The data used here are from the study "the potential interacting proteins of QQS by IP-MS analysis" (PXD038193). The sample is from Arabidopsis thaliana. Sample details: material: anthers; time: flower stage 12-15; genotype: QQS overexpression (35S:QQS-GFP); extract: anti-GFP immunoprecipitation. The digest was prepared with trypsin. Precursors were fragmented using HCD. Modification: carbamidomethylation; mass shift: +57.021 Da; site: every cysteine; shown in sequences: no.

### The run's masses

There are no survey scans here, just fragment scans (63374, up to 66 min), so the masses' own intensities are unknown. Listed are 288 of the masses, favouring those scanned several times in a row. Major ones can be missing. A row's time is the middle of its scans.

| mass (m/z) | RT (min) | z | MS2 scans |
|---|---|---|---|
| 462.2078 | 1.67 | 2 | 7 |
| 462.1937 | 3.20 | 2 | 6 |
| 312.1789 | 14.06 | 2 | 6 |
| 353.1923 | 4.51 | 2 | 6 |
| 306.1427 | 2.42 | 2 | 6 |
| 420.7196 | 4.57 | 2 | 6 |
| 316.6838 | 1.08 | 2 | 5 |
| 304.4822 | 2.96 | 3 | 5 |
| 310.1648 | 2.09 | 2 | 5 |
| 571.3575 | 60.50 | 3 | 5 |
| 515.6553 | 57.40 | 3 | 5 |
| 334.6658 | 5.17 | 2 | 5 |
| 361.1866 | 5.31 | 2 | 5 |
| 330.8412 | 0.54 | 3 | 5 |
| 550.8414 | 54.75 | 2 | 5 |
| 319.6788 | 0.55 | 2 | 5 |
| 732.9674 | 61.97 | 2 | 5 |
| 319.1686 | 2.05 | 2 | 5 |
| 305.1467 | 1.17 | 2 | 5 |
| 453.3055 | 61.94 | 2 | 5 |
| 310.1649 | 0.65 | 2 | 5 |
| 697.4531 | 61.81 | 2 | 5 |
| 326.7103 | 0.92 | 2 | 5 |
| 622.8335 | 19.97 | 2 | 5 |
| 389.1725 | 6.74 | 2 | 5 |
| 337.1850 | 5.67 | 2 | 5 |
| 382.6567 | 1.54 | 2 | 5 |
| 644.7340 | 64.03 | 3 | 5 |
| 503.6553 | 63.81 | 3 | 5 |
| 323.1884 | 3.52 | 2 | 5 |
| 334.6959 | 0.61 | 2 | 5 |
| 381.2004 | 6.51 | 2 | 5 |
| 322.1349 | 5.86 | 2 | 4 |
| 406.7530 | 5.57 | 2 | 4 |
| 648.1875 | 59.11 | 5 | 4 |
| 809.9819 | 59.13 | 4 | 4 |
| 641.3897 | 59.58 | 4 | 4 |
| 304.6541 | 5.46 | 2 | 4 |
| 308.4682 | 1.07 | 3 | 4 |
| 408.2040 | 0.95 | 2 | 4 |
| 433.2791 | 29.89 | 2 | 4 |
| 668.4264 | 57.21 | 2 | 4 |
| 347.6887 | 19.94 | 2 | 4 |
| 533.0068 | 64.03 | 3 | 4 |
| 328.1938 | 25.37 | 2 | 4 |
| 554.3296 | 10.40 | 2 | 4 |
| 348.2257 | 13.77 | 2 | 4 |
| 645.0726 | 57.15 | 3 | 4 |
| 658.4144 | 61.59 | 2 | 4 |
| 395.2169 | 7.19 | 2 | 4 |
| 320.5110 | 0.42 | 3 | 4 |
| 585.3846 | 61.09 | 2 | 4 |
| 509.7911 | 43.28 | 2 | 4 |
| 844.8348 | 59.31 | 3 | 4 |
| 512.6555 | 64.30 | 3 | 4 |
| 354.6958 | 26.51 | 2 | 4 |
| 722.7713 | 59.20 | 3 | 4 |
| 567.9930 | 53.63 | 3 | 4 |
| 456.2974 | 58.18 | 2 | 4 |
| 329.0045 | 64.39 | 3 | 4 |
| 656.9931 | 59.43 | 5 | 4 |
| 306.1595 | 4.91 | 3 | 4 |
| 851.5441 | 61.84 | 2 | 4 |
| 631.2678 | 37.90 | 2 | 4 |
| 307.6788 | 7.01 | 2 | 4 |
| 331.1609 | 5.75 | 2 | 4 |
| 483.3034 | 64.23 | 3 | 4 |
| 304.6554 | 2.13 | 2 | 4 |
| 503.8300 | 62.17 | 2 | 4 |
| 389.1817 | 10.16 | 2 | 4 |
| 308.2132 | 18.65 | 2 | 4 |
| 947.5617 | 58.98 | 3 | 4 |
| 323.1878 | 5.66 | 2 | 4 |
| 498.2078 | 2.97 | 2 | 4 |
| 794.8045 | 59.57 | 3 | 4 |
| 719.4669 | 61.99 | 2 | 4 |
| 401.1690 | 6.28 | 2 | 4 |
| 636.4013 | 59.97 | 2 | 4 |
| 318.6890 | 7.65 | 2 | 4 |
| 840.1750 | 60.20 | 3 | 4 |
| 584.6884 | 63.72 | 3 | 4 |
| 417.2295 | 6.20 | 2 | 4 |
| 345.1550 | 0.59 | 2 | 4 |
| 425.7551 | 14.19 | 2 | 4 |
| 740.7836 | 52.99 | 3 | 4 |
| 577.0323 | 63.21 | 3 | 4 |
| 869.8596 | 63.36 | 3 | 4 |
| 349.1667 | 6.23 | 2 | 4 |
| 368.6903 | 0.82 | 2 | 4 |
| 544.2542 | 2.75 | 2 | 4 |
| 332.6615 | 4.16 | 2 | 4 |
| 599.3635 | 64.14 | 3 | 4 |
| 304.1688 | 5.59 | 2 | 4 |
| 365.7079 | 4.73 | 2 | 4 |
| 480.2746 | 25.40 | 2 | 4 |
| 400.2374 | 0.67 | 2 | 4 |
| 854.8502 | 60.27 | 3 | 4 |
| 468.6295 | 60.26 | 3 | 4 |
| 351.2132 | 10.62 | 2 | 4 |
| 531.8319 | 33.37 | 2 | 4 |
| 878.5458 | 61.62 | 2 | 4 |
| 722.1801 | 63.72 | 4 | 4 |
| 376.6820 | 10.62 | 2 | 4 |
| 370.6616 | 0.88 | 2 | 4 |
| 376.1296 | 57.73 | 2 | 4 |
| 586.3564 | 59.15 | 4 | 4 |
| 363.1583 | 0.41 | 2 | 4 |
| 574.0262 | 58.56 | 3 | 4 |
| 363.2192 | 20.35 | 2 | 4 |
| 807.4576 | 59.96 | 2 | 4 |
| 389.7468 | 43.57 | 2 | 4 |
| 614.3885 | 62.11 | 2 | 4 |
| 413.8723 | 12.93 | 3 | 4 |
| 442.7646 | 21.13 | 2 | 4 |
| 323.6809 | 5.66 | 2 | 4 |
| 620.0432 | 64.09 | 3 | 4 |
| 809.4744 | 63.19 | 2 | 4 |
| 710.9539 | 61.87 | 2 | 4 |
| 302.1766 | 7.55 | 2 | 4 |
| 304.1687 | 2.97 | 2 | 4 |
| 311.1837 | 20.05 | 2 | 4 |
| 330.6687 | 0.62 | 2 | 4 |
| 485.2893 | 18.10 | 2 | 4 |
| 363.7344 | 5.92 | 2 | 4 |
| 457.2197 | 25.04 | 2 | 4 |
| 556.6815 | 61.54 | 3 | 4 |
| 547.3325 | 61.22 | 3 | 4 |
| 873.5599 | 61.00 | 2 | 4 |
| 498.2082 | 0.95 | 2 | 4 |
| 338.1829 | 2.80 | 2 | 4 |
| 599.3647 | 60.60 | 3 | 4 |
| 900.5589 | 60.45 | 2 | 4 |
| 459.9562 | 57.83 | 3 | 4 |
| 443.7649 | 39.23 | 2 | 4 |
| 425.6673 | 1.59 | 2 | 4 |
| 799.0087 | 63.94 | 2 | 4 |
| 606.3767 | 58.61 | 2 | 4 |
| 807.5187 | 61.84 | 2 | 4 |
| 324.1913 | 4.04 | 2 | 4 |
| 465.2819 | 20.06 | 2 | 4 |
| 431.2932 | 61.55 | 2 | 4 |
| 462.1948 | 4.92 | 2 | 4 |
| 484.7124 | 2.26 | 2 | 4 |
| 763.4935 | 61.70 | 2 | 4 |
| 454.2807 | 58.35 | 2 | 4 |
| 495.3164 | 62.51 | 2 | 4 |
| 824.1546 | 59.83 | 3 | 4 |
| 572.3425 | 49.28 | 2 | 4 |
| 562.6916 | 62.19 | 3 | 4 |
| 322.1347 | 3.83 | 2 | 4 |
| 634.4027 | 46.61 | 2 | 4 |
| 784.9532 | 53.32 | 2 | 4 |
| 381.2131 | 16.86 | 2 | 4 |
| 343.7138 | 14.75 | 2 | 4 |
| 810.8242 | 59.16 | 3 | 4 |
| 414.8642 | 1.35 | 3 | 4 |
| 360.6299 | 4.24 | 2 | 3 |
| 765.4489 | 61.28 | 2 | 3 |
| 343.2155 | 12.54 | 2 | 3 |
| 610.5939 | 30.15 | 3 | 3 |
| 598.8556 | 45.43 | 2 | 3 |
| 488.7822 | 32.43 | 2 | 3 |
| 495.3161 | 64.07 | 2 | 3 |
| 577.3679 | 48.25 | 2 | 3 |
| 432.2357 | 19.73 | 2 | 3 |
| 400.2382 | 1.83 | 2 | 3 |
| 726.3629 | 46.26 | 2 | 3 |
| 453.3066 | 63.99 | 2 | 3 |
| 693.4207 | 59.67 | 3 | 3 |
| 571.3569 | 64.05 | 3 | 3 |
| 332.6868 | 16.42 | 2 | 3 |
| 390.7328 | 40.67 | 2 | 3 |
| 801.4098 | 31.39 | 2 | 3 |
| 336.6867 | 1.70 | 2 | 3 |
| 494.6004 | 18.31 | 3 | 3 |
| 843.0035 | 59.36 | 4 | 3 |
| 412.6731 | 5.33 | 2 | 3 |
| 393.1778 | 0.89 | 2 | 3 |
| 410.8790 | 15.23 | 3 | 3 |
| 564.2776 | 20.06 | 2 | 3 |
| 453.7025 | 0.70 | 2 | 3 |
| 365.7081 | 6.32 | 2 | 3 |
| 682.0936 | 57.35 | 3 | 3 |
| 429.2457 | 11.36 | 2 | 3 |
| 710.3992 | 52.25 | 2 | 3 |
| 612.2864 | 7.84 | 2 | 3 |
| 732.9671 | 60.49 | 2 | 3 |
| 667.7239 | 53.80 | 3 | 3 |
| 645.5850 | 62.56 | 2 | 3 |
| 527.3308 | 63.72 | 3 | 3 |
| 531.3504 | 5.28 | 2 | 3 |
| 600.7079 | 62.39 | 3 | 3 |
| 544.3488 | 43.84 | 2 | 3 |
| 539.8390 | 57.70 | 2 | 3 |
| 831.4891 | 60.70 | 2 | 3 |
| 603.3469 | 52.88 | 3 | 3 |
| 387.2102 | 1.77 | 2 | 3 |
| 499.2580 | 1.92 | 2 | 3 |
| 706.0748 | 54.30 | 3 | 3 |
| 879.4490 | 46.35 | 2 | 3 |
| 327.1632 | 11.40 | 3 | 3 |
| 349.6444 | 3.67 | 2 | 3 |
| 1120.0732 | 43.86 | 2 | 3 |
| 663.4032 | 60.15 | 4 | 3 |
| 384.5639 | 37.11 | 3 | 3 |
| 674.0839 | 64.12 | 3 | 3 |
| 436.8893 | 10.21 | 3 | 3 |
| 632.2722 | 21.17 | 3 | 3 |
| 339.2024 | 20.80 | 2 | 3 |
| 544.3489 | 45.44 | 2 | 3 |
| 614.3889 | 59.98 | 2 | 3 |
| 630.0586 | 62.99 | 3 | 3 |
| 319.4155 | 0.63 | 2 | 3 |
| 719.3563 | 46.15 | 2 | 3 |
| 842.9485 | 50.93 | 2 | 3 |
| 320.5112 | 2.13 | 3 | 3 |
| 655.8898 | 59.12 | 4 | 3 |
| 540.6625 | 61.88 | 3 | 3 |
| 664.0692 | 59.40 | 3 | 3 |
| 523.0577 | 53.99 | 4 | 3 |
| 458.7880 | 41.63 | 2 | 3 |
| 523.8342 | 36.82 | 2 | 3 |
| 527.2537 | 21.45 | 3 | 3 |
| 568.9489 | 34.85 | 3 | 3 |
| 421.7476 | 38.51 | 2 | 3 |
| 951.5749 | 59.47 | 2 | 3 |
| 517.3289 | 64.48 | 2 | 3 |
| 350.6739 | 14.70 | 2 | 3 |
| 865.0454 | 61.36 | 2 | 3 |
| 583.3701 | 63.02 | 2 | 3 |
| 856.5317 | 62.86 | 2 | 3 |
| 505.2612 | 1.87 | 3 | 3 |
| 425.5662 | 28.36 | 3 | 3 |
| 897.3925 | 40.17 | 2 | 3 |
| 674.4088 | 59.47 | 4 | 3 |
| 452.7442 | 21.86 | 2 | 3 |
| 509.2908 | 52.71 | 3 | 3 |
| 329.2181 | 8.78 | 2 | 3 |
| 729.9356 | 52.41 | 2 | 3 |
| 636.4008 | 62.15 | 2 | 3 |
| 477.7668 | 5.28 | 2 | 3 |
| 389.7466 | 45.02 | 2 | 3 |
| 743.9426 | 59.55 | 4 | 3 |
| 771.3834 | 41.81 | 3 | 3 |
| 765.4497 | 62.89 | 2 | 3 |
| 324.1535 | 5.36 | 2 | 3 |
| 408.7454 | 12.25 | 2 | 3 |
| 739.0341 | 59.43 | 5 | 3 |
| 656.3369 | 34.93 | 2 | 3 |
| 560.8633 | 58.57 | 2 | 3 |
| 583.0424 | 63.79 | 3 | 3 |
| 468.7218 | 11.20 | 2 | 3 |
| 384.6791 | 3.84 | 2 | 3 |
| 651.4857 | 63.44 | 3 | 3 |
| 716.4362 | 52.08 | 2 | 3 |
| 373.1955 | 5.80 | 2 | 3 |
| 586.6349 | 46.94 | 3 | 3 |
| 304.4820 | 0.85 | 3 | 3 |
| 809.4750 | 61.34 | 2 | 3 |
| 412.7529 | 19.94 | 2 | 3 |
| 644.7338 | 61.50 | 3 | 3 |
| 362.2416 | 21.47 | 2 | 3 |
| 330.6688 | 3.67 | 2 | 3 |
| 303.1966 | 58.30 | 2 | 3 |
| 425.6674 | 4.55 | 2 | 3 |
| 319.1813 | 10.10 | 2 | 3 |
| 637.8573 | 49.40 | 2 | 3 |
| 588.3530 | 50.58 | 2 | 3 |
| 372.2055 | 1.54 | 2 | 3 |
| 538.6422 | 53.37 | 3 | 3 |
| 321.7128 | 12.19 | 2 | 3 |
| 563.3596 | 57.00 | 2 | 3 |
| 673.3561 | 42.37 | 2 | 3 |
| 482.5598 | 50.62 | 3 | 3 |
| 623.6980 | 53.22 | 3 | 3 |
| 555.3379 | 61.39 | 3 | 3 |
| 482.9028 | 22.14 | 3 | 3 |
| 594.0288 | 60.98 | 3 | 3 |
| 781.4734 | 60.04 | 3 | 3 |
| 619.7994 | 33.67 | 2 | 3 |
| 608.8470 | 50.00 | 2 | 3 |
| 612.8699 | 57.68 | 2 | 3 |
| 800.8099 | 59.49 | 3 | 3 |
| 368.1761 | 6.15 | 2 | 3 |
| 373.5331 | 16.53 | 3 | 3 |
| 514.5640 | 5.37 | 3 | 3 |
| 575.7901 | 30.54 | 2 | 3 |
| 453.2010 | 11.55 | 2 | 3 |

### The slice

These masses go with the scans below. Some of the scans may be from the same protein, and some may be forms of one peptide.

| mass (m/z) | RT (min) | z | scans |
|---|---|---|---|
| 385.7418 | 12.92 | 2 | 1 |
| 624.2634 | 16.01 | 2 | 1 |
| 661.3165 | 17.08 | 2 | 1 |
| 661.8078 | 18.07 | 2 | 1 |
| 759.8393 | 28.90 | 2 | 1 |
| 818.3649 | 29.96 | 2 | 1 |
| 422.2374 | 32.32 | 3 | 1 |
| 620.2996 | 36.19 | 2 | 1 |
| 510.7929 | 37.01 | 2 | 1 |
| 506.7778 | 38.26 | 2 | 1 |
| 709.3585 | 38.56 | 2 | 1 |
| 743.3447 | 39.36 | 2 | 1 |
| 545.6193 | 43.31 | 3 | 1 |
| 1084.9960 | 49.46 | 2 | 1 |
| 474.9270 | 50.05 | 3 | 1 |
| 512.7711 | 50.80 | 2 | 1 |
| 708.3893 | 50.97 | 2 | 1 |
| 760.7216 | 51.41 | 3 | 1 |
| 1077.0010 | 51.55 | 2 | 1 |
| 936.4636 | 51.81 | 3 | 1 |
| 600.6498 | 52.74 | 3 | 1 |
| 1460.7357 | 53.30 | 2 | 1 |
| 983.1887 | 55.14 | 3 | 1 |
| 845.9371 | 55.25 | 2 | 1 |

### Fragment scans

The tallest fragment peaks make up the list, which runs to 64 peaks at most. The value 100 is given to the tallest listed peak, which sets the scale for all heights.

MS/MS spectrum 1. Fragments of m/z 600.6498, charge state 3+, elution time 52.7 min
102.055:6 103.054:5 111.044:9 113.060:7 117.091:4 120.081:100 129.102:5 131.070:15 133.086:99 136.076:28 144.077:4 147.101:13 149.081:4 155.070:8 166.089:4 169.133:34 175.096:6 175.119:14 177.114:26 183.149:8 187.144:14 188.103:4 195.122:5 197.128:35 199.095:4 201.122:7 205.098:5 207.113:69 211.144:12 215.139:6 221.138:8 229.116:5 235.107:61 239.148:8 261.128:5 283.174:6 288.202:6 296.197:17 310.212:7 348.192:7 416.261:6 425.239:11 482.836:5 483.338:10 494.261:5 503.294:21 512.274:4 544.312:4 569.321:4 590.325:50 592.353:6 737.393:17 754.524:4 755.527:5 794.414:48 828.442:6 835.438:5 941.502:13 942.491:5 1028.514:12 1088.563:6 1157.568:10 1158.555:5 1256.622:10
First choice: AYLPVVESFGFSSQLR (confidence 99%)
Source protein: Elongation factor 2 (LOS1, Q9ASR1)
Peak annotations:
* 102.055 = imm(E)
* 120.081 = imm(F)
* 136.076 = imm(Y)
* 169.133 = internal-PV-CO
* 175.119 = y1
* 183.149 = internal-LP-CO
* 197.128 = internal-PV
* 201.122 = internal-VE-CO
* 205.098 = internal-FG
* 207.113 = a2
* 211.144 = internal-LP
* 229.116 = internal-VE
* 235.107 = b2
* 288.202 = y2
* 296.197 = internal-PVV
* 310.212 = internal-LPV
* 348.192 = b3
* 416.261 = y3
* 425.239 = internal-PVVE
* 503.294 = y4
* 512.274 = internal-PVVES
* 544.312 = b5
* 590.325 = y5
* 737.393 = y6
* 794.414 = y7
* 1028.514 = y9
* 1256.622 = y11

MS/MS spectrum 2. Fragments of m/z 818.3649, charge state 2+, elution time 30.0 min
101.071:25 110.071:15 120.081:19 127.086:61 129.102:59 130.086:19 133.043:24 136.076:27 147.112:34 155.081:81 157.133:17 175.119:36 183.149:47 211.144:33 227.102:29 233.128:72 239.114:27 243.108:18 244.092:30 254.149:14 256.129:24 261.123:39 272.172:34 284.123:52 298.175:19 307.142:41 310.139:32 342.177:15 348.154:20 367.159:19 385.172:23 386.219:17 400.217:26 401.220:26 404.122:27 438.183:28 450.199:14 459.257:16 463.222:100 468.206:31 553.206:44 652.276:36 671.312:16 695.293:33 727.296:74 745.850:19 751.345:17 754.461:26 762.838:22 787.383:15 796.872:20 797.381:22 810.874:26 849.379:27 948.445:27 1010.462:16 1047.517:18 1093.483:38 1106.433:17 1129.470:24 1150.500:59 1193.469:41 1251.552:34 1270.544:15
First choice: GPETTGPNMVVDMCK (confidence 99%)
Source protein: Elongation factor 2 (LOS1, Q9ASR1)
Peak annotations:
* 127.086 = a2
* 129.102 = y1-H2O
* 130.086 = y1-NH3
* 133.043 = imm(C(cam))
* 147.112 = y1
* 155.081 = b2
* 256.129 = a3
* 284.123 = b3
* 307.142 = y2
* 367.159 = b4-H2O
* 385.172 = b4
* 438.183 = y3
* 468.206 = b5-H2O
* 553.206 = y4
* 652.276 = y5
* 751.345 = y6
* 1093.483 = y9
* 1150.500 = y10
* 1251.552 = y11

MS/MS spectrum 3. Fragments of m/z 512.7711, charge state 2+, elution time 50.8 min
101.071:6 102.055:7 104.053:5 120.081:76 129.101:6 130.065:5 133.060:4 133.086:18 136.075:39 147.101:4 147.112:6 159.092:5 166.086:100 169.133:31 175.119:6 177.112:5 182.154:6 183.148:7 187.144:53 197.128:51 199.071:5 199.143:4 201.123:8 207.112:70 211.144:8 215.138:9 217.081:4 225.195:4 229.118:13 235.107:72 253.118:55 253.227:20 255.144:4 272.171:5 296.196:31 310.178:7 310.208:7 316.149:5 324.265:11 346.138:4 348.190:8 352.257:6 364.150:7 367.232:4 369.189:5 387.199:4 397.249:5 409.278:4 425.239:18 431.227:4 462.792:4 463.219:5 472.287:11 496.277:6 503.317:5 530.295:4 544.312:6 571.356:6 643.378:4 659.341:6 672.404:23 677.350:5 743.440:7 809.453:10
Relative to scan 1, this peptide measures about 775.40 Da lighter. The peaks in common include scan 1's b2, b3 and b5. Shifted by that mass: that scan's y9 to 253.118 (y2 here).
First choice: AYLPVVESF (confidence 99%)
Source protein: Elongation factor 2 (LOS1, Q9ASR1)
Peak annotations:
* 102.055 = imm(E)
* 120.081 = imm(F)
* 136.075 = imm(Y)
* 166.086 = y1
* 169.133 = internal-PV-CO
* 183.148 = internal-LP-CO
* 197.128 = internal-PV
* 199.071 = internal-ES-H2O
* 199.143 = internal-VV
* 201.123 = internal-VE-CO
* 207.112 = a2
* 211.144 = internal-LP
* 217.081 = internal-ES
* 229.118 = internal-VE
* 235.107 = b2
* 253.118 = y2
* 296.196 = internal-PVV
* 316.149 = internal-VES
* 348.190 = b3
* 364.150 = y3-H2O
* 409.278 = internal-LPVV
* 425.239 = internal-PVVE
* 463.219 = y4-H2O
* 544.312 = b5
* 643.378 = b6
* 659.341 = y6-H2O
* 677.350 = y6

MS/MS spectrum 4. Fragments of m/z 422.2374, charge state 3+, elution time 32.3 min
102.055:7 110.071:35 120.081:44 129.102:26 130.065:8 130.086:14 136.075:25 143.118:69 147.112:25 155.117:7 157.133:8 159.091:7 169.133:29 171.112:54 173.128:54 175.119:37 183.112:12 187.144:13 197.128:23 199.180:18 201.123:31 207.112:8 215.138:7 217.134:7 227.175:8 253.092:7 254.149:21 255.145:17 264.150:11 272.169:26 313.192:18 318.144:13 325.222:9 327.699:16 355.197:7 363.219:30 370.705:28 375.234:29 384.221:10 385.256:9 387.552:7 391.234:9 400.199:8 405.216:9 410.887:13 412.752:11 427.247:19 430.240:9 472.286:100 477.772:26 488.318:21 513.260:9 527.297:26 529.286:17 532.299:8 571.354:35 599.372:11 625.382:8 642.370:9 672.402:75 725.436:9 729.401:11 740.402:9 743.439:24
First choice: NPVTLDHLSLR (confidence 99%)
Source protein: Small nuclear ribonucleoprotein SmD1a (SMD1A, Q9SSF1)
Peak annotations:
* 110.071 = imm(H)
* 175.119 = y1
* 313.192 = y5++
* 370.705 = y6++
* 375.234 = y3
* 384.221 = y10+++
* 427.247 = y7++
* 477.772 = y8++
* 488.318 = y4
* 625.382 = y5
* 740.402 = y6
Likely also present: VATVSLPR (2+), giving b2 171.112, y2 272.169, y3 385.256, y4 472.286, y5 571.354, y6 672.402, y7 743.439

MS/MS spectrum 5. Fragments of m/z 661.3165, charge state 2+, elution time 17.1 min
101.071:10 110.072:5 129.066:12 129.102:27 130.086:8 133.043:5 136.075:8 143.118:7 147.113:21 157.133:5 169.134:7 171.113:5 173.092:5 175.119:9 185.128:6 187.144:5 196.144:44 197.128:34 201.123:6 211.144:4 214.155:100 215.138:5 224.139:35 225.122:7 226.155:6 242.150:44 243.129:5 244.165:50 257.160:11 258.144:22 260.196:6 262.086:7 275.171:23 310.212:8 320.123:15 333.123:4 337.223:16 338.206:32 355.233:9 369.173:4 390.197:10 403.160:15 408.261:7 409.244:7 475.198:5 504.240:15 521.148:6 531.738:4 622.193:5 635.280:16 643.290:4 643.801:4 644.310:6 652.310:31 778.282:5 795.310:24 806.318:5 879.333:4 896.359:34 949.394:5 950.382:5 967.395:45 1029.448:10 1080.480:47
First choice: QIIATCMNDQK (confidence 99%)
Source protein: Elongation factor 2 (LOS1, Q9ASR1)
Peak annotations:
* 101.071 = a1
* 129.102 = y1-H2O
* 130.086 = y1-NH3
* 133.043 = imm(C(cam))
* 147.113 = y1
* 157.133 = internal-IA-CO
* 173.092 = internal-AT
* 185.128 = internal-IA
* 214.155 = a2
* 224.139 = b2-H2O
* 225.122 = b2-NH3
* 242.150 = b2
* 257.160 = y2-H2O
* 258.144 = y2-NH3
* 262.086 = internal-TC
* 275.171 = y2
* 333.123 = internal-ATC
* 337.223 = b3-H2O
* 338.206 = b3-NH3
* 355.233 = b3
* 390.197 = y3
* 408.261 = b4-H2O
* 409.244 = b4-NH3
* 475.198 = y8-H2O++
* 504.240 = y4
* 521.148 = internal-CMND
* 531.738 = y9-H2O++
* 635.280 = y5
* 652.310 = precursor-H2O++
* 778.282 = y6-NH3
* 795.310 = y6
* 879.333 = y7-NH3
* 896.359 = y7
* 967.395 = y8
* 1029.448 = b9-H2O
* 1080.480 = y9

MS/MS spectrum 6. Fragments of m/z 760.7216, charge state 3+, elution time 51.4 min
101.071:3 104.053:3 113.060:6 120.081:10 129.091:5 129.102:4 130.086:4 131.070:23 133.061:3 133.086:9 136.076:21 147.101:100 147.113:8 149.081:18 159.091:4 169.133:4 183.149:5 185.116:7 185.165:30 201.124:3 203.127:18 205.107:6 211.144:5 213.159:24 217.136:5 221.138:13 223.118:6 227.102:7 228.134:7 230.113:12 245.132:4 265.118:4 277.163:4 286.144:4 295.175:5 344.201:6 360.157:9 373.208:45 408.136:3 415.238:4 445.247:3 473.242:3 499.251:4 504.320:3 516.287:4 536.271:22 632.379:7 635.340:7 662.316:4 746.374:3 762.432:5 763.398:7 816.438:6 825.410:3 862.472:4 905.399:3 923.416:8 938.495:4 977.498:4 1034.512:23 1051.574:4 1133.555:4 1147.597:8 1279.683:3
First choice: VIMATYEDPLLGDVQVYPEK (confidence 99%)
Source protein: Elongation factor 2 (LOS1, Q9ASR1)
Peak annotations:
* 101.071 = imm(Q)
* 104.053 = imm(M)
* 129.102 = y1-H2O
* 130.086 = y1-NH3
* 136.076 = imm(Y)
* 147.113 = y1
* 185.165 = a2
* 213.159 = b2
* 344.201 = b3
* 373.208 = y3
* 415.238 = b4
* 516.287 = b5
* 536.271 = y4
* 635.340 = y5
* 746.374 = y6-NH3
* 763.398 = y6
* 862.472 = y7
* 905.399 = b8-H2O
* 923.416 = b8
* 977.498 = y8
* 1034.512 = y9
* 1133.555 = b10
* 1147.597 = y10

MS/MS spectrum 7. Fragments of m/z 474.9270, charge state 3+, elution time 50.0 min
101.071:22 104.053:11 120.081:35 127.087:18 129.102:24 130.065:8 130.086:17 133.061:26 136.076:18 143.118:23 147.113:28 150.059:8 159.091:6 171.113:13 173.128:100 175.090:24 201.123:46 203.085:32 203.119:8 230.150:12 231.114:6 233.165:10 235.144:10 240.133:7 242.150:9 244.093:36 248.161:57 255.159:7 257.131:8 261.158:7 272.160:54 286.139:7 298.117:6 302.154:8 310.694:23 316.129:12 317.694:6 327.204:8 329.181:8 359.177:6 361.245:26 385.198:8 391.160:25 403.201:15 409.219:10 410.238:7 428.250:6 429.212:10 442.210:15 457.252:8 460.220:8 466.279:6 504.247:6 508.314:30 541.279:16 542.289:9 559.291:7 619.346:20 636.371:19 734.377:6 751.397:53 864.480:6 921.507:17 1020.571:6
First choice: TVAMVGLDQFITK (confidence 99%)
Source protein: Elongation factor 2 (LOS1, Q9ASR1)
Peak annotations:
* 101.071 = imm(Q)
* 104.053 = imm(M)
* 120.081 = imm(F)
* 129.102 = y1-H2O
* 130.086 = y1-NH3
* 143.118 = internal-VA-CO
* 147.113 = y1
* 171.113 = internal-VA
* 173.128 = a2
* 175.090 = internal-AM-CO
* 201.123 = b2
* 203.085 = internal-AM
* 203.119 = internal-MV-CO
* 230.150 = y2-H2O
* 231.114 = internal-MV
* 233.165 = internal-FI-CO
* 244.093 = internal-DQ
* 248.161 = y2
* 261.158 = internal-FI
* 272.160 = b3
* 286.139 = internal-GLD
* 302.154 = internal-VAM
* 359.177 = internal-AMVG
* 361.245 = y3
* 391.160 = internal-DQF
* 403.201 = b4
* 504.247 = internal-LDQF
* 508.314 = y4
* 541.279 = b6-H2O
* 559.291 = b6
* 619.346 = y5-NH3
* 636.371 = y5
* 734.377 = y6-NH3
* 751.397 = y6
* 864.480 = y7
* 921.507 = y8
* 1020.571 = y9

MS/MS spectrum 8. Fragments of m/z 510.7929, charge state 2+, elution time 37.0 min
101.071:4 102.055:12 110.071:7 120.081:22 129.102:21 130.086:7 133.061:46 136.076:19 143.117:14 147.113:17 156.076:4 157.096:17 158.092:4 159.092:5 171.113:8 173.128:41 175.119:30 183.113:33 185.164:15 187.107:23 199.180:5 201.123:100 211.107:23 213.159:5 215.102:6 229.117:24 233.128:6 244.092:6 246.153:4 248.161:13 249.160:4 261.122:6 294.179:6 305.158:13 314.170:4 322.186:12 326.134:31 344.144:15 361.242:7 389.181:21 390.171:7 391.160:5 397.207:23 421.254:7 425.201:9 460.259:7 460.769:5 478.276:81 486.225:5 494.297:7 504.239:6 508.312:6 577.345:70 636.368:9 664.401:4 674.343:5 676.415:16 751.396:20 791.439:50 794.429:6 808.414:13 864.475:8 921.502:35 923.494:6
Relative to scan 7, this peptide measures about 402.19 Da lighter. The peaks in common include scan 7's y1, y2, y3, y4, y5, y6, y7 and y8.
First choice: VGLDQFITK (confidence 99%)
Source protein: Elongation factor 2 (LOS1, Q9ASR1)
Peak annotations:
* 101.071 = imm(Q)
* 120.081 = imm(F)
* 129.102 = a2
* 130.086 = y1-NH3
* 147.113 = y1
* 157.096 = b2
* 248.161 = y2
* 361.242 = y3
* 508.312 = y4
* 636.368 = y5
* 751.396 = y6
* 864.475 = y7
* 921.502 = y8

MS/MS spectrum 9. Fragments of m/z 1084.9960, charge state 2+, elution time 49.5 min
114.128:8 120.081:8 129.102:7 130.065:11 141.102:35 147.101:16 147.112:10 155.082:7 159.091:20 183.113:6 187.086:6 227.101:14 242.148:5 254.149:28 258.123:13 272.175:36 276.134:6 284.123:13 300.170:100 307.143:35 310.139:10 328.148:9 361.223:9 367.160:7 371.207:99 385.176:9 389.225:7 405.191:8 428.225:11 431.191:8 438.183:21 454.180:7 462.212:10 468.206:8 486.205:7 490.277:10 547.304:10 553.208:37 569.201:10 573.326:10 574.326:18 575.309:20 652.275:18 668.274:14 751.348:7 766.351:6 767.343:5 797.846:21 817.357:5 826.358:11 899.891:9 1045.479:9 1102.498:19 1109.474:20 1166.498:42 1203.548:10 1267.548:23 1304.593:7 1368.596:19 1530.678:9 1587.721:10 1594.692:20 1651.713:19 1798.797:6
Compared with scan 2, this peptide measures about 533.26 Da heavier. The peaks in common include scan 2's y1, y2, y3, y4, y5 and y6.
First choice: IWAFGPETTGPNM[+15.9949]VVDMCK (confidence 95%)
Source protein: Elongation factor 2 (LOS1, Q9ASR1)
Peak annotations:
* 120.081 = imm(F)
* 129.102 = y1-H2O
* 147.112 = y1
* 155.082 = internal-GP
* 159.091 = imm(W)
* 227.101 = internal-PE
* 258.123 = internal-WA
* 272.175 = a2
* 276.134 = internal-AFG
* 284.123 = internal-GPE
* 300.170 = b2
* 307.143 = y2
* 310.139 = internal-PET-H2O
* 328.148 = internal-PET
* 371.207 = b3
* 405.191 = internal-WAF
* 431.191 = internal-FGPE
* 438.183 = y3
* 462.212 = internal-WAFG
* 553.208 = y4
* 652.275 = y5
* 751.348 = y6
* 797.846 = y14++
* 817.357 = y15-H2O++
* 826.358 = y15++
* 899.891 = y16++
* 1045.479 = y9-CH4SO
* 1102.498 = y10-CH4SO
* 1109.474 = y9
* 1166.498 = y10
* 1203.548 = y11-CH4SO
* 1267.548 = y11
* 1304.593 = y12-CH4SO
* 1368.596 = y12
* 1587.721 = y15-CH4SO
* 1594.692 = y14
* 1651.713 = y15
* 1798.797 = y16

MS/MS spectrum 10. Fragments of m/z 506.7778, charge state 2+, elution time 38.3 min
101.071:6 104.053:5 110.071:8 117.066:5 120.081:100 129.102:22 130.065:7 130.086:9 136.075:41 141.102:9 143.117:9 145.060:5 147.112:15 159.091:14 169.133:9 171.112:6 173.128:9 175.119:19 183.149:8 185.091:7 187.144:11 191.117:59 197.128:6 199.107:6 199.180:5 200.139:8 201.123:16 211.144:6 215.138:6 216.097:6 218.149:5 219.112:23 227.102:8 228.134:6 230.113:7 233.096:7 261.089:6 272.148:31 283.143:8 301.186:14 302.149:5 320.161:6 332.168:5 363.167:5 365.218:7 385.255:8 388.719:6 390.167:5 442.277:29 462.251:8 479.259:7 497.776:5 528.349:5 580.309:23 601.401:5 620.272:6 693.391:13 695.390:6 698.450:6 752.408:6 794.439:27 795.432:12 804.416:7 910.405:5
First choice: AFTLTNFAK (confidence 99%)
Source protein: Elongation factor 2 (LOS1, Q9ASR1)
Peak annotations:
* 120.081 = imm(F)
* 129.102 = y1-H2O
* 130.086 = y1-NH3
* 147.112 = y1
* 187.144 = internal-TL-CO
* 191.117 = a2
* 197.128 = internal-TL-H2O
* 200.139 = y2-H2O
* 201.123 = y2-NH3
* 215.138 = internal-TL
* 216.097 = internal-TN
* 218.149 = y2
* 219.112 = b2
* 302.149 = b3-H2O
* 320.161 = b3
* 363.167 = internal-TNF
* 365.218 = y3
* 388.719 = y7-H2O++
* 462.251 = y8-H2O++
* 479.259 = y4
* 580.309 = y5
* 693.391 = y6
* 794.439 = y7

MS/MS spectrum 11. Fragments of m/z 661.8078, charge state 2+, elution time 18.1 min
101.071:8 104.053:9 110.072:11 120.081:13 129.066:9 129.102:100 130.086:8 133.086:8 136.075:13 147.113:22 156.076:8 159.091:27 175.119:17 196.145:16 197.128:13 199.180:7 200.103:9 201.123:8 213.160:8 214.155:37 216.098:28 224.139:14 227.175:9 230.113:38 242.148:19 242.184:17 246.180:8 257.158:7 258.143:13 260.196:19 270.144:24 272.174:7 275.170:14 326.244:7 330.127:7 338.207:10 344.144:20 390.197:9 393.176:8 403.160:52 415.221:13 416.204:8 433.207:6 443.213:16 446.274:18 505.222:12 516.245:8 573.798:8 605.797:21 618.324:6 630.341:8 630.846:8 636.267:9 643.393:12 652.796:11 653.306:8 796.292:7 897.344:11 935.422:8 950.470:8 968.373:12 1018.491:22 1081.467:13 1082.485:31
Compared with scan 5, this peptide measures about 0.98 Da heavier. The peaks in common include scan 5's b2, y1, y2 and y3. Shifted by that mass: that scan's y4 to 505.222, y5 to 636.267, y6 to 796.292, y7 to 897.344, y8 to 968.373.
First choice: QIIATCMN[+0.9840]DQK (confidence 99%)
Source protein: Elongation factor 2 (LOS1, Q9ASR1)
Peak annotations:
* 101.071 = a1
* 104.053 = imm(M)
* 129.102 = y1-H2O
* 130.086 = y1-NH3
* 147.113 = y1
* 214.155 = a2
* 224.139 = b2-H2O
* 242.148 = b2
* 257.158 = y2-H2O
* 258.143 = y2-NH3
* 275.170 = y2
* 338.207 = b3-NH3
* 390.197 = y3
* 505.222 = y4
* 636.267 = y5
* 652.796 = precursor-H2O++
* 796.292 = y6
* 897.344 = y7
* 968.373 = y8
* 1081.467 = y9

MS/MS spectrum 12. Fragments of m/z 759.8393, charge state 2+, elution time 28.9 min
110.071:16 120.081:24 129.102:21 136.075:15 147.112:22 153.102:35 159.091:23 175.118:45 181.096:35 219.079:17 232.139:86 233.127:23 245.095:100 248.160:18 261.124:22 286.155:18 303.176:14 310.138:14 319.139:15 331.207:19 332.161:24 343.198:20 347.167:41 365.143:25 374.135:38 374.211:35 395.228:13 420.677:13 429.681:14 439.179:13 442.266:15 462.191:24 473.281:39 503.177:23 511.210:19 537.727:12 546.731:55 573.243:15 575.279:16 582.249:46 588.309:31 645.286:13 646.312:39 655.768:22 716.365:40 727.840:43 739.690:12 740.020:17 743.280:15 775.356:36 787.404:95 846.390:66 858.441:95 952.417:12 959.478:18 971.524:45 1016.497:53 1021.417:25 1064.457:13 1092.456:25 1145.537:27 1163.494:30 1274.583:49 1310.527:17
First choice: PM[+15.9949]EEGLAEAIDDGR (confidence 99%)
Source protein: Elongation factor 2 (LOS1, Q9ASR1)
Peak annotations:
* 175.118 = y1
* 181.096 = b2-CH4SO
* 232.139 = y2
* 245.095 = b2
* 310.138 = b3-CH4SO
* 347.167 = y3
* 374.135 = b3
* 439.179 = b4-CH4SO
* 462.191 = y4
* 503.177 = b4
* 575.279 = y5
* 646.312 = y6
* 727.840 = precursor-CH4SO++
* 775.356 = y7
* 846.390 = y8
* 959.478 = y9
* 1016.497 = y10
* 1145.537 = y11
* 1274.583 = y12

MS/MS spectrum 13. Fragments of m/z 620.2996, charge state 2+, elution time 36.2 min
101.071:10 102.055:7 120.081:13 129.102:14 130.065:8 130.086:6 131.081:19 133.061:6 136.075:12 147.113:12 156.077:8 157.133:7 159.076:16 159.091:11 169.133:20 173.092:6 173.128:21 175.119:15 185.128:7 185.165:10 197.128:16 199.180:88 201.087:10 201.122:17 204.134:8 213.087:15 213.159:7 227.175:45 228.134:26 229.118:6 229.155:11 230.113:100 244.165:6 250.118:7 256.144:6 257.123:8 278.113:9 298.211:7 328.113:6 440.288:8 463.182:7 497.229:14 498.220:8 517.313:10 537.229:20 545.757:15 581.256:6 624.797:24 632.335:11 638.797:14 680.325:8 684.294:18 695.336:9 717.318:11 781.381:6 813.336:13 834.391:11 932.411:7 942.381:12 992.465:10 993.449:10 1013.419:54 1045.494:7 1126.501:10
First choice: ILAEEFGW[+31.9898]DK (confidence 85%)
Source protein: Elongation factor 2 (LOS1, Q9ASR1)
Peak annotations:
* 102.055 = imm(E)
* 120.081 = imm(F)
* 129.102 = y1-H2O
* 130.086 = y1-NH3
* 147.113 = y1
* 159.091 = imm(W)
* 199.180 = a2
* 227.175 = b2
* 298.211 = b3
* 463.182 = y3-NH3
* 537.229 = y4
* 684.294 = y5
* 813.336 = y6
* 942.381 = y7
* 1013.419 = y8
* 1126.501 = y9

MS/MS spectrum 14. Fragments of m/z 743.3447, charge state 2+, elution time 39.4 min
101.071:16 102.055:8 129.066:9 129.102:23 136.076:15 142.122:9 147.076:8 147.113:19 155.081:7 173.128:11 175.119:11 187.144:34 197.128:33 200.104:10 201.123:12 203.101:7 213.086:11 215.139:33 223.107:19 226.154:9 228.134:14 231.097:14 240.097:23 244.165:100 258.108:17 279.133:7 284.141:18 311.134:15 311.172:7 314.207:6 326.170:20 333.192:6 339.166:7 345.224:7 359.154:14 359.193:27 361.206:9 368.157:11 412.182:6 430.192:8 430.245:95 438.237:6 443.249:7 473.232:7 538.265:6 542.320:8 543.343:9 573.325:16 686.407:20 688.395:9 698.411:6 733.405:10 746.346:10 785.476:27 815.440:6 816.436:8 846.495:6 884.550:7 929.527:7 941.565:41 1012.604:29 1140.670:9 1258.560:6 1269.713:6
First choice: INGPDGWSWNPDK (confidence 85%); INGPDGWSWNDPK (confidence 5%)
Two adjacent residues could be the other way round.
Source protein: hypothetical protein (AT9943_LOCUS14298, A0A7G2EWY5)
Peak annotations (top candidate):
* 129.102 = y1-H2O
* 147.113 = y1
* 228.134 = b2
* 359.193 = y3
* 473.232 = y4
* 746.346 = y6
* 1258.560 = y11

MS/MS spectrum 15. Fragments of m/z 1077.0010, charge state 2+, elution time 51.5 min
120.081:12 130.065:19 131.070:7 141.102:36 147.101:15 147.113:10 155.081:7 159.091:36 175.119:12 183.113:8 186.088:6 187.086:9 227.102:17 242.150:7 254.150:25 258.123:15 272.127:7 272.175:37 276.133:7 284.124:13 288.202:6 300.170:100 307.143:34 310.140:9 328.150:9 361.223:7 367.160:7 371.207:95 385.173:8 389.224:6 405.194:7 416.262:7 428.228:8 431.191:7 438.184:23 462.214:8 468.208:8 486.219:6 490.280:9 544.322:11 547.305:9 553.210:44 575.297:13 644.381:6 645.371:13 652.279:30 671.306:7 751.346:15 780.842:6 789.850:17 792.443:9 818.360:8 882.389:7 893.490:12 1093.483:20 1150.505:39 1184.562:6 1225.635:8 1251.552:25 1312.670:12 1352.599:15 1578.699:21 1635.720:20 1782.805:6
Compared with scan 9, this peptide measures about 15.99 Da lighter. Shared peaks include scan 9's b2, b3, y1, y2, y3, y4, y5 and y6. Moved by the same mass: that scan's y9 to 1093.483, y10 to 1150.505, y11 to 1251.552, y12 to 1352.599, y14 to 1578.699.
First choice: IWAFGPETTGPNMVVDMCK (confidence 99%)
Source protein: Elongation factor 2 (LOS1, Q9ASR1)
Peak annotations:
* 120.081 = imm(F)
* 147.113 = y1
* 155.081 = internal-GP
* 159.091 = imm(W)
* 227.102 = internal-PE
* 258.123 = internal-WA
* 272.175 = a2
* 276.133 = internal-AFG
* 284.124 = internal-GPE
* 300.170 = b2
* 307.143 = y2
* 310.140 = internal-PET-H2O
* 328.150 = internal-PET
* 371.207 = b3
* 385.173 = internal-GPET
* 405.194 = internal-WAF
* 431.191 = internal-FGPE
* 438.184 = y3
* 462.214 = internal-WAFG
* 486.219 = internal-PETTG
* 547.305 = a5
* 553.210 = y4
* 575.297 = b5
* 652.279 = y5
* 751.346 = y6
* 780.842 = y14-H2O++
* 789.850 = y14++
* 818.360 = y15++
* 882.389 = y7
* 1093.483 = y9
* 1150.505 = y10
* 1251.552 = y11
* 1352.599 = y12
* 1578.699 = y14
* 1635.720 = y15

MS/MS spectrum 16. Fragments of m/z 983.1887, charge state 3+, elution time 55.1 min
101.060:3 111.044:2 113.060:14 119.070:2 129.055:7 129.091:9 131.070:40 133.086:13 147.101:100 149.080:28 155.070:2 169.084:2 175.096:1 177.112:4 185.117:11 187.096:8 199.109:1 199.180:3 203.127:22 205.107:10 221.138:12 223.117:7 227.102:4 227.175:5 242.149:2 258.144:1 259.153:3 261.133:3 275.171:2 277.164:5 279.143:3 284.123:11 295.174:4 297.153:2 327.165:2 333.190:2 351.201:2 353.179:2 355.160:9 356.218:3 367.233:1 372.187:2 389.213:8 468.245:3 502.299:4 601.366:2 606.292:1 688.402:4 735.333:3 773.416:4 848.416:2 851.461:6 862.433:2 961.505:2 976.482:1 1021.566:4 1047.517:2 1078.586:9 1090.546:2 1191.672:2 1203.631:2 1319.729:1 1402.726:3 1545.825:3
First choice: LLEPVYM[+15.9949]VEIQAPEGALGGIYSVLNQK (confidence 99%)
Source protein: Elongation factor 2 (LOS1, Q9ASR1)
Peak annotations:
* 199.180 = a2
* 227.175 = b2
* 258.144 = y2-NH3
* 275.171 = y2
* 356.218 = b3
* 372.187 = y3-NH3
* 389.213 = y3
* 502.299 = y4
* 601.366 = y5
* 688.402 = y6
* 773.416 = y15++
* 851.461 = y7
* 862.433 = b7
* 961.505 = b8
* 1021.566 = y9
* 1078.586 = y10
* 1090.546 = b9
* 1191.672 = y11
* 1203.631 = b10
* 1319.729 = y13
* 1402.726 = b12
* 1545.825 = y15

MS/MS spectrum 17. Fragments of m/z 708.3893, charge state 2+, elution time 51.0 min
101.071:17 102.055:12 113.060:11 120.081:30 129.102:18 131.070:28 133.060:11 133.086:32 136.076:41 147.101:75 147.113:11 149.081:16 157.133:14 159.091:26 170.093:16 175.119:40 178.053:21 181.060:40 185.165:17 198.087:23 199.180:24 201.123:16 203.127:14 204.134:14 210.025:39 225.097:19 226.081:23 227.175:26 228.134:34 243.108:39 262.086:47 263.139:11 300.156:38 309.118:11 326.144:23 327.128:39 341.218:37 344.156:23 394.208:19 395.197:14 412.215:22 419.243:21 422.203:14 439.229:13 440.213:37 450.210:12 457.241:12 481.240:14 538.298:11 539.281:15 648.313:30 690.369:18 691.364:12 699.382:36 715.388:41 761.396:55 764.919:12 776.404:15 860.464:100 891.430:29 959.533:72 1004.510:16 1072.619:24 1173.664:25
First choice: QNTLVVLNDMLR (confidence 99%)
Source protein: hypothetical protein (AT9943_LOCUS5034, A0A7G2E565)
Peak annotations:
* 101.071 = a1
* 175.119 = y1
* 225.097 = b2-H2O
* 226.081 = b2-NH3
* 228.134 = internal-LN
* 243.108 = b2
* 326.144 = b3-H2O
* 327.128 = b3-NH3
* 344.156 = b3
* 419.243 = y3
* 439.229 = b4-H2O
* 440.213 = b4-NH3
* 457.241 = b4
* 538.298 = b5-H2O
* 539.281 = b5-NH3
* 648.313 = y5
* 699.382 = precursor-H2O++
* 761.396 = y6
* 860.464 = y7
* 959.533 = y8
* 1072.619 = y9
* 1173.664 = y10

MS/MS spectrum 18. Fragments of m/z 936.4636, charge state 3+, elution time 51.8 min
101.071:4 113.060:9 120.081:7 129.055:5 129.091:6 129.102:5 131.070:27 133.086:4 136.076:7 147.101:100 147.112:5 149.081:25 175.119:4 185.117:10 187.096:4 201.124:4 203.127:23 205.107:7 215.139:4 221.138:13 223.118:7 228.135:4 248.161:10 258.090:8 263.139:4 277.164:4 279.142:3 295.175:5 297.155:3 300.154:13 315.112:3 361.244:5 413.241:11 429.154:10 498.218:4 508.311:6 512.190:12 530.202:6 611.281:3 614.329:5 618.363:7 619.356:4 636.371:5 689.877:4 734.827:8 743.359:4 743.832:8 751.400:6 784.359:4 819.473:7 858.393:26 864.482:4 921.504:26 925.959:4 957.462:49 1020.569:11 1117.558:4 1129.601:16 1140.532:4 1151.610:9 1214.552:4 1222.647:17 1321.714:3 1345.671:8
Relative to scan 7, the neutral mass is about 1384.61 Da heavier. Shared peaks include that scan's y2, y3, y4, y5, y6, y7, y8 and y9.
First choice: RQETVEDVPCGNTVAMVGLDQFITK (confidence 99%)
Source protein: Elongation factor 2 (LOS1, Q9ASR1)
Peak annotations:
* 101.071 = imm(Q)
* 120.081 = imm(F)
* 129.102 = y1-H2O
* 147.112 = y1
* 248.161 = y2
* 315.112 = internal-PCG
* 361.244 = y3
* 429.154 = internal-PCGN
* 508.311 = y4
* 530.202 = internal-PCGNT
* 614.329 = b5
* 618.363 = y5-H2O
* 636.371 = y5
* 734.827 = b13-H2O++
* 743.832 = b13++
* 751.400 = y6
* 784.359 = b14-H2O++
* 858.393 = b7
* 864.482 = y7
* 921.504 = y8
* 925.959 = y17++
* 957.462 = b8
* 1020.569 = y9
* 1151.610 = y10
* 1214.552 = b10
* 1222.647 = y11
* 1321.714 = y12

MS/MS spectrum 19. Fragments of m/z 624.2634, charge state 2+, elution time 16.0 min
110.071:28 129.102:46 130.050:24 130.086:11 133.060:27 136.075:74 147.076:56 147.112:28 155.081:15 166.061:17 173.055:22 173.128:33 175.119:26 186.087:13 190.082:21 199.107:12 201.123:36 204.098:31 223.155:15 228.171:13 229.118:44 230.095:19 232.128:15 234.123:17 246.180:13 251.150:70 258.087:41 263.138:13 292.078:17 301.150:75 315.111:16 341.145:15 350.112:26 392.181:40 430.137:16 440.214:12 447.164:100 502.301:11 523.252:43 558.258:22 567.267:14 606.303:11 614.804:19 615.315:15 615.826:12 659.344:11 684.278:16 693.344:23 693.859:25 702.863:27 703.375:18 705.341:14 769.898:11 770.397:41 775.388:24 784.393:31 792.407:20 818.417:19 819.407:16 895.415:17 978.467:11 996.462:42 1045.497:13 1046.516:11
First choice: QETVEDVPCGN (confidence 80%)
Source protein: Elongation factor 2 (LOS1, Q9ASR1), if the peptide is right
Peak annotations:
* 133.060 = y1
* 173.055 = y2-NH3
* 190.082 = y2
* 341.145 = b3-H2O
* 350.112 = y3
* 430.137 = y4-NH3
* 440.214 = b4-H2O
* 447.164 = y4
* 684.278 = b6-H2O

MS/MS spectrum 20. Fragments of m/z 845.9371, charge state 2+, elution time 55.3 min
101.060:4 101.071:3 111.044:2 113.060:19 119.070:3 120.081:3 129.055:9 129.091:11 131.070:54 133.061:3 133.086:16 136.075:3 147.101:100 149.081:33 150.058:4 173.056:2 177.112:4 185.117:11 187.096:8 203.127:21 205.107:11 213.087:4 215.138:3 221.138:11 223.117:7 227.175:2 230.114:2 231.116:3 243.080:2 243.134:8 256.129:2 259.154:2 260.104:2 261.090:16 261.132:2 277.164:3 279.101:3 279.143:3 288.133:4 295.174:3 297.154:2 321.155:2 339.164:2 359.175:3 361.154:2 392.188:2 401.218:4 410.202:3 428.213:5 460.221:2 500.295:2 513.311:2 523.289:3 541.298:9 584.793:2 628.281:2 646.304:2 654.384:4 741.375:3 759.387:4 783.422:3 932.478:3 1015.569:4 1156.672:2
First choice: VMQTWLPASTALLEM (confidence 90%)
Source protein: Elongation factor 2 (LOS1, Q9ASR1)
Peak annotations:
* 101.071 = imm(Q)
* 150.058 = y1
* 231.116 = b2
* 261.090 = y2-H2O
* 279.101 = y2
* 359.175 = b3
* 392.188 = y3
* 460.221 = b4
* 646.304 = b5
* 741.375 = b6-H2O
* 759.387 = b6
* 932.478 = y9

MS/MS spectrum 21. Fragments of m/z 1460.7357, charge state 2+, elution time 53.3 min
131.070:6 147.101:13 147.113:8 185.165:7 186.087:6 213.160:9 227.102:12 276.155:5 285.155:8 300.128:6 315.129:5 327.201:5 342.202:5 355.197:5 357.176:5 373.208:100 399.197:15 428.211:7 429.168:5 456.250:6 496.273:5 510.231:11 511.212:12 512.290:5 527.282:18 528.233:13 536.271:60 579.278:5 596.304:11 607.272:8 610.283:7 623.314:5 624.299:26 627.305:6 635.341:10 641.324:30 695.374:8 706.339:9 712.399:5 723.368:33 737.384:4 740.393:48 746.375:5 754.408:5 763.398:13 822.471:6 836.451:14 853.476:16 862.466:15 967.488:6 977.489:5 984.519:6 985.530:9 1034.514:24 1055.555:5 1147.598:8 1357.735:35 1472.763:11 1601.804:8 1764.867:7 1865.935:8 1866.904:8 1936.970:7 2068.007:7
Relative to scan 6, the neutral mass is about 640.31 Da heavier. Shared peaks include scan 6's y3, y4, y5, y6, y7, y8, y9 and y10. Shifted by that mass: scan 6's b3 to 984.519 (b9 here), b4 to 1055.555 (b10 here).
First choice: VIENANVIMATYEDPLLGDVQVYPEK (confidence 99%)
Source protein: Elongation factor 2 (LOS1, Q9ASR1)
Peak annotations:
* 147.113 = y1
* 185.165 = a2
* 186.087 = internal-NA
* 213.160 = b2
* 227.102 = internal-PE
* 276.155 = y2
* 285.155 = internal-ANV
* 300.128 = internal-NAN
* 315.129 = internal-ENA
* 327.201 = internal-NVI
* 342.202 = b3
* 355.197 = y3-H2O
* 357.176 = internal-IEN
* 373.208 = y3
* 399.197 = internal-NANV
* 428.211 = internal-IENA
* 496.273 = internal-PLLGD
* 527.282 = b5
* 536.271 = y4
* 623.314 = b6-H2O
* 624.299 = b6-NH3
* 635.341 = y5
* 641.324 = b6
* 712.399 = a7
* 723.368 = b7-NH3
* 740.393 = b7
* 746.375 = y6-NH3
* 763.398 = y6
* 836.451 = b8-NH3
* 853.476 = b8
* 862.466 = y7
* 967.488 = b9-NH3
* 977.489 = y8
* 984.519 = b9
* 1034.514 = y9
* 1055.555 = b10
* 1147.598 = y10
* 1357.735 = y12
* 1472.763 = y13
* 1601.804 = y14
* 1764.867 = y15
* 2068.007 = y18

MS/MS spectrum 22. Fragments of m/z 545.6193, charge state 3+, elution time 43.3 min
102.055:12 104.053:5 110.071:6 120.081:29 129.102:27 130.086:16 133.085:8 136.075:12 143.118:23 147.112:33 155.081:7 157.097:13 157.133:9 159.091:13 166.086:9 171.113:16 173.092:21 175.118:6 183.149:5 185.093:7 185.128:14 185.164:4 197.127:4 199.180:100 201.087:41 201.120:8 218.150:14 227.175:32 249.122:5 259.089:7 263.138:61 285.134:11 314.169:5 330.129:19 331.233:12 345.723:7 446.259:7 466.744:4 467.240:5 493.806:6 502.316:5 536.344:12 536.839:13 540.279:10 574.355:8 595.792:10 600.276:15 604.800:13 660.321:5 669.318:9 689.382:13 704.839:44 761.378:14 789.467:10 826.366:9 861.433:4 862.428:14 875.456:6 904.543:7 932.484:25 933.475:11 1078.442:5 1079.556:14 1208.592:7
Relative to scan 13, the neutral mass is about 395.25 Da heavier. The peaks in common include scan 13's b2 and y1. Moved by the same mass: scan 13's y4 to 932.484 (y8 here), y5 to 1079.556 (y9 here), y6 to 1208.592 (y10 here).
First choice: ILAEEFGWDKDLAK (confidence 99%)
Source protein: Elongation factor 2 (LOS1, Q9ASR1)
Peak annotations:
* 102.055 = imm(E)
* 120.081 = imm(F)
* 129.102 = y1-H2O
* 130.086 = y1-NH3
* 147.112 = y1
* 157.133 = internal-LA-CO
* 159.091 = imm(W)
* 173.092 = internal-AE-CO
* 185.128 = internal-LA
* 199.180 = a2
* 201.087 = internal-AE
* 218.150 = y2
* 227.175 = b2
* 314.169 = internal-LAE
* 330.129 = internal-AEE
* 331.233 = y3
* 446.259 = y4
* 466.744 = y8++
* 540.279 = y9++
* 574.355 = y5
* 595.792 = y10-H2O++
* 604.800 = y10++
* 660.321 = y11-H2O++
* 669.318 = y11++
* 689.382 = y6
* 704.839 = y12++
* 761.378 = y13++
* 875.456 = y7
* 932.484 = y8
* 1079.556 = y9
* 1208.592 = y10

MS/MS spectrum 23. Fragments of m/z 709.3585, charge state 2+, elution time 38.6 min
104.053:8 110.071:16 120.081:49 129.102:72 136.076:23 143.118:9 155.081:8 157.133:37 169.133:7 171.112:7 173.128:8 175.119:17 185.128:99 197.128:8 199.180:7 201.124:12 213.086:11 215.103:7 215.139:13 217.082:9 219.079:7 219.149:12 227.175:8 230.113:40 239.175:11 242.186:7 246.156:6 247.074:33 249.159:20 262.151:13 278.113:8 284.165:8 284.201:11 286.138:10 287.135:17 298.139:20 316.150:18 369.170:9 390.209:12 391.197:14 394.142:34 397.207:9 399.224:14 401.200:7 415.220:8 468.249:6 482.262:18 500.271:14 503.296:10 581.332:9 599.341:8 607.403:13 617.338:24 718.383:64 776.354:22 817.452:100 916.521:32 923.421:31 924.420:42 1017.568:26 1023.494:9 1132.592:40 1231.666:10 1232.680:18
First choice: KIWAFGPETTGPN (confidence 25%)
Source protein: Elongation factor 2 (LOS1, Q9ASR1), if the peptide is right
Peak annotations:
* 120.081 = imm(F)
* 213.086 = y2-NH3
* 230.113 = y2
* 242.186 = b2
* 287.135 = y3

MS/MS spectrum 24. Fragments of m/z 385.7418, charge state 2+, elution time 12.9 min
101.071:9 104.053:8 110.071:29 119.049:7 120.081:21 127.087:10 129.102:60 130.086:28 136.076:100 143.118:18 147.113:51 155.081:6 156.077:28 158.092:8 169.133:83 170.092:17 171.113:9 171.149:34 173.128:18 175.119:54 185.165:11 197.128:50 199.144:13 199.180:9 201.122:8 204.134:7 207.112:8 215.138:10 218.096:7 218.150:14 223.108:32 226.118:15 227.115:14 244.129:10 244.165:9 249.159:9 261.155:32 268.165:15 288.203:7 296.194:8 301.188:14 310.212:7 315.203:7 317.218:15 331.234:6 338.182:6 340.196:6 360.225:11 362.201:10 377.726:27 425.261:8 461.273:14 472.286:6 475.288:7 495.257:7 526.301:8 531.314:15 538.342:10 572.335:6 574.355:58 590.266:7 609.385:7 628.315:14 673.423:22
First choice: PVLTVNK (confidence 99%)
Source protein: Elongation factor 2 (LOS1, Q9ASR1) (or a close relative)
Peak annotations:
* 129.102 = y1-H2O
* 130.086 = y1-NH3
* 147.113 = y1
* 169.133 = a2
* 197.128 = b2
* 244.129 = y2-NH3
* 261.155 = y2
* 310.212 = b3
* 360.225 = y3
* 461.273 = y4
* 574.355 = y5
* 673.423 = y6

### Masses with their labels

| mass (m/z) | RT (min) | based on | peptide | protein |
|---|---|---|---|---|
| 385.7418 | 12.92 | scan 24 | PVLTVNK | LOS1 (or a close relative) |
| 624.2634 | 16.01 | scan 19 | QETVEDVPCGN (uncertain) | LOS1, if the peptide is right |
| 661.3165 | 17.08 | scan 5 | QIIATCMNDQK | LOS1 |
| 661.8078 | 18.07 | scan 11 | QIIATCMN[+0.9840]DQK | LOS1 |
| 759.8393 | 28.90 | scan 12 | PM[+15.9949]EEGLAEAIDDGR | LOS1 |
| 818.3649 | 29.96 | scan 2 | GPETTGPNMVVDMCK | LOS1 |
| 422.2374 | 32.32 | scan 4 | NPVTLDHLSLR | SMD1A |
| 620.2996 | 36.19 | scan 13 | ILAEEFGW[+31.9898]DK | LOS1 |
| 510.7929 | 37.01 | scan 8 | VGLDQFITK | LOS1 |
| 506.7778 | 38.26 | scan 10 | AFTLTNFAK | LOS1 |
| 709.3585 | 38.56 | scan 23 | KIWAFGPETTGPN (only a guess) | LOS1, if the peptide is right |
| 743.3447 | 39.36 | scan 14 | INGPDGWSWNPDK | hypothetical protein (A0A7G2EWY5) |
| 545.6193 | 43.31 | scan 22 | ILAEEFGWDKDLAK | LOS1 |
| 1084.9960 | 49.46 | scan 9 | IWAFGPETTGPNM[+15.9949]VVDMCK | LOS1 |
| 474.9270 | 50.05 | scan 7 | TVAMVGLDQFITK | LOS1 |
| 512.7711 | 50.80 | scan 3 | AYLPVVESF | LOS1 |
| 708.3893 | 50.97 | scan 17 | QNTLVVLNDMLR | hypothetical protein (A0A7G2E565) |
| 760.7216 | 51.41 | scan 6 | VIMATYEDPLLGDVQVYPEK | LOS1 |
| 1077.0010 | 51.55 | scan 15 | IWAFGPETTGPNMVVDMCK | LOS1 |
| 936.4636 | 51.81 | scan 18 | RQETVEDVPCGNTVAMVGLDQFITK | LOS1 |
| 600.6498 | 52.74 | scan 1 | AYLPVVESFGFSSQLR | LOS1 |
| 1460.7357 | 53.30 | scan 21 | VIENANVIMATYEDPLLGDVQVYPEK | LOS1 |
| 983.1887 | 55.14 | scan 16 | LLEPVYM[+15.9949]VEIQAPEGALGGIYSVLNQK | LOS1 |
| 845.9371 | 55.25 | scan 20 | VMQTWLPASTALLEM | LOS1 |

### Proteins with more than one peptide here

- Scans 1, 2, 3, 5, 6, 7, 8, 9, 10, 11, 12, 13, 15, 16, 18, 20, 21, 22 and 24: 17 peptides of Elongation factor 2 (LOS1, Q9ASR1). These scans cover residues 153-159, 181-206, 219-227, 281-291, 321-335, 439-463, 593-606, 619-632, 634-652, 725-751 and 771-786 of its 843 residues. 1 of the peptides could also come from a close relative. Scans 19 and 23 may belong here too.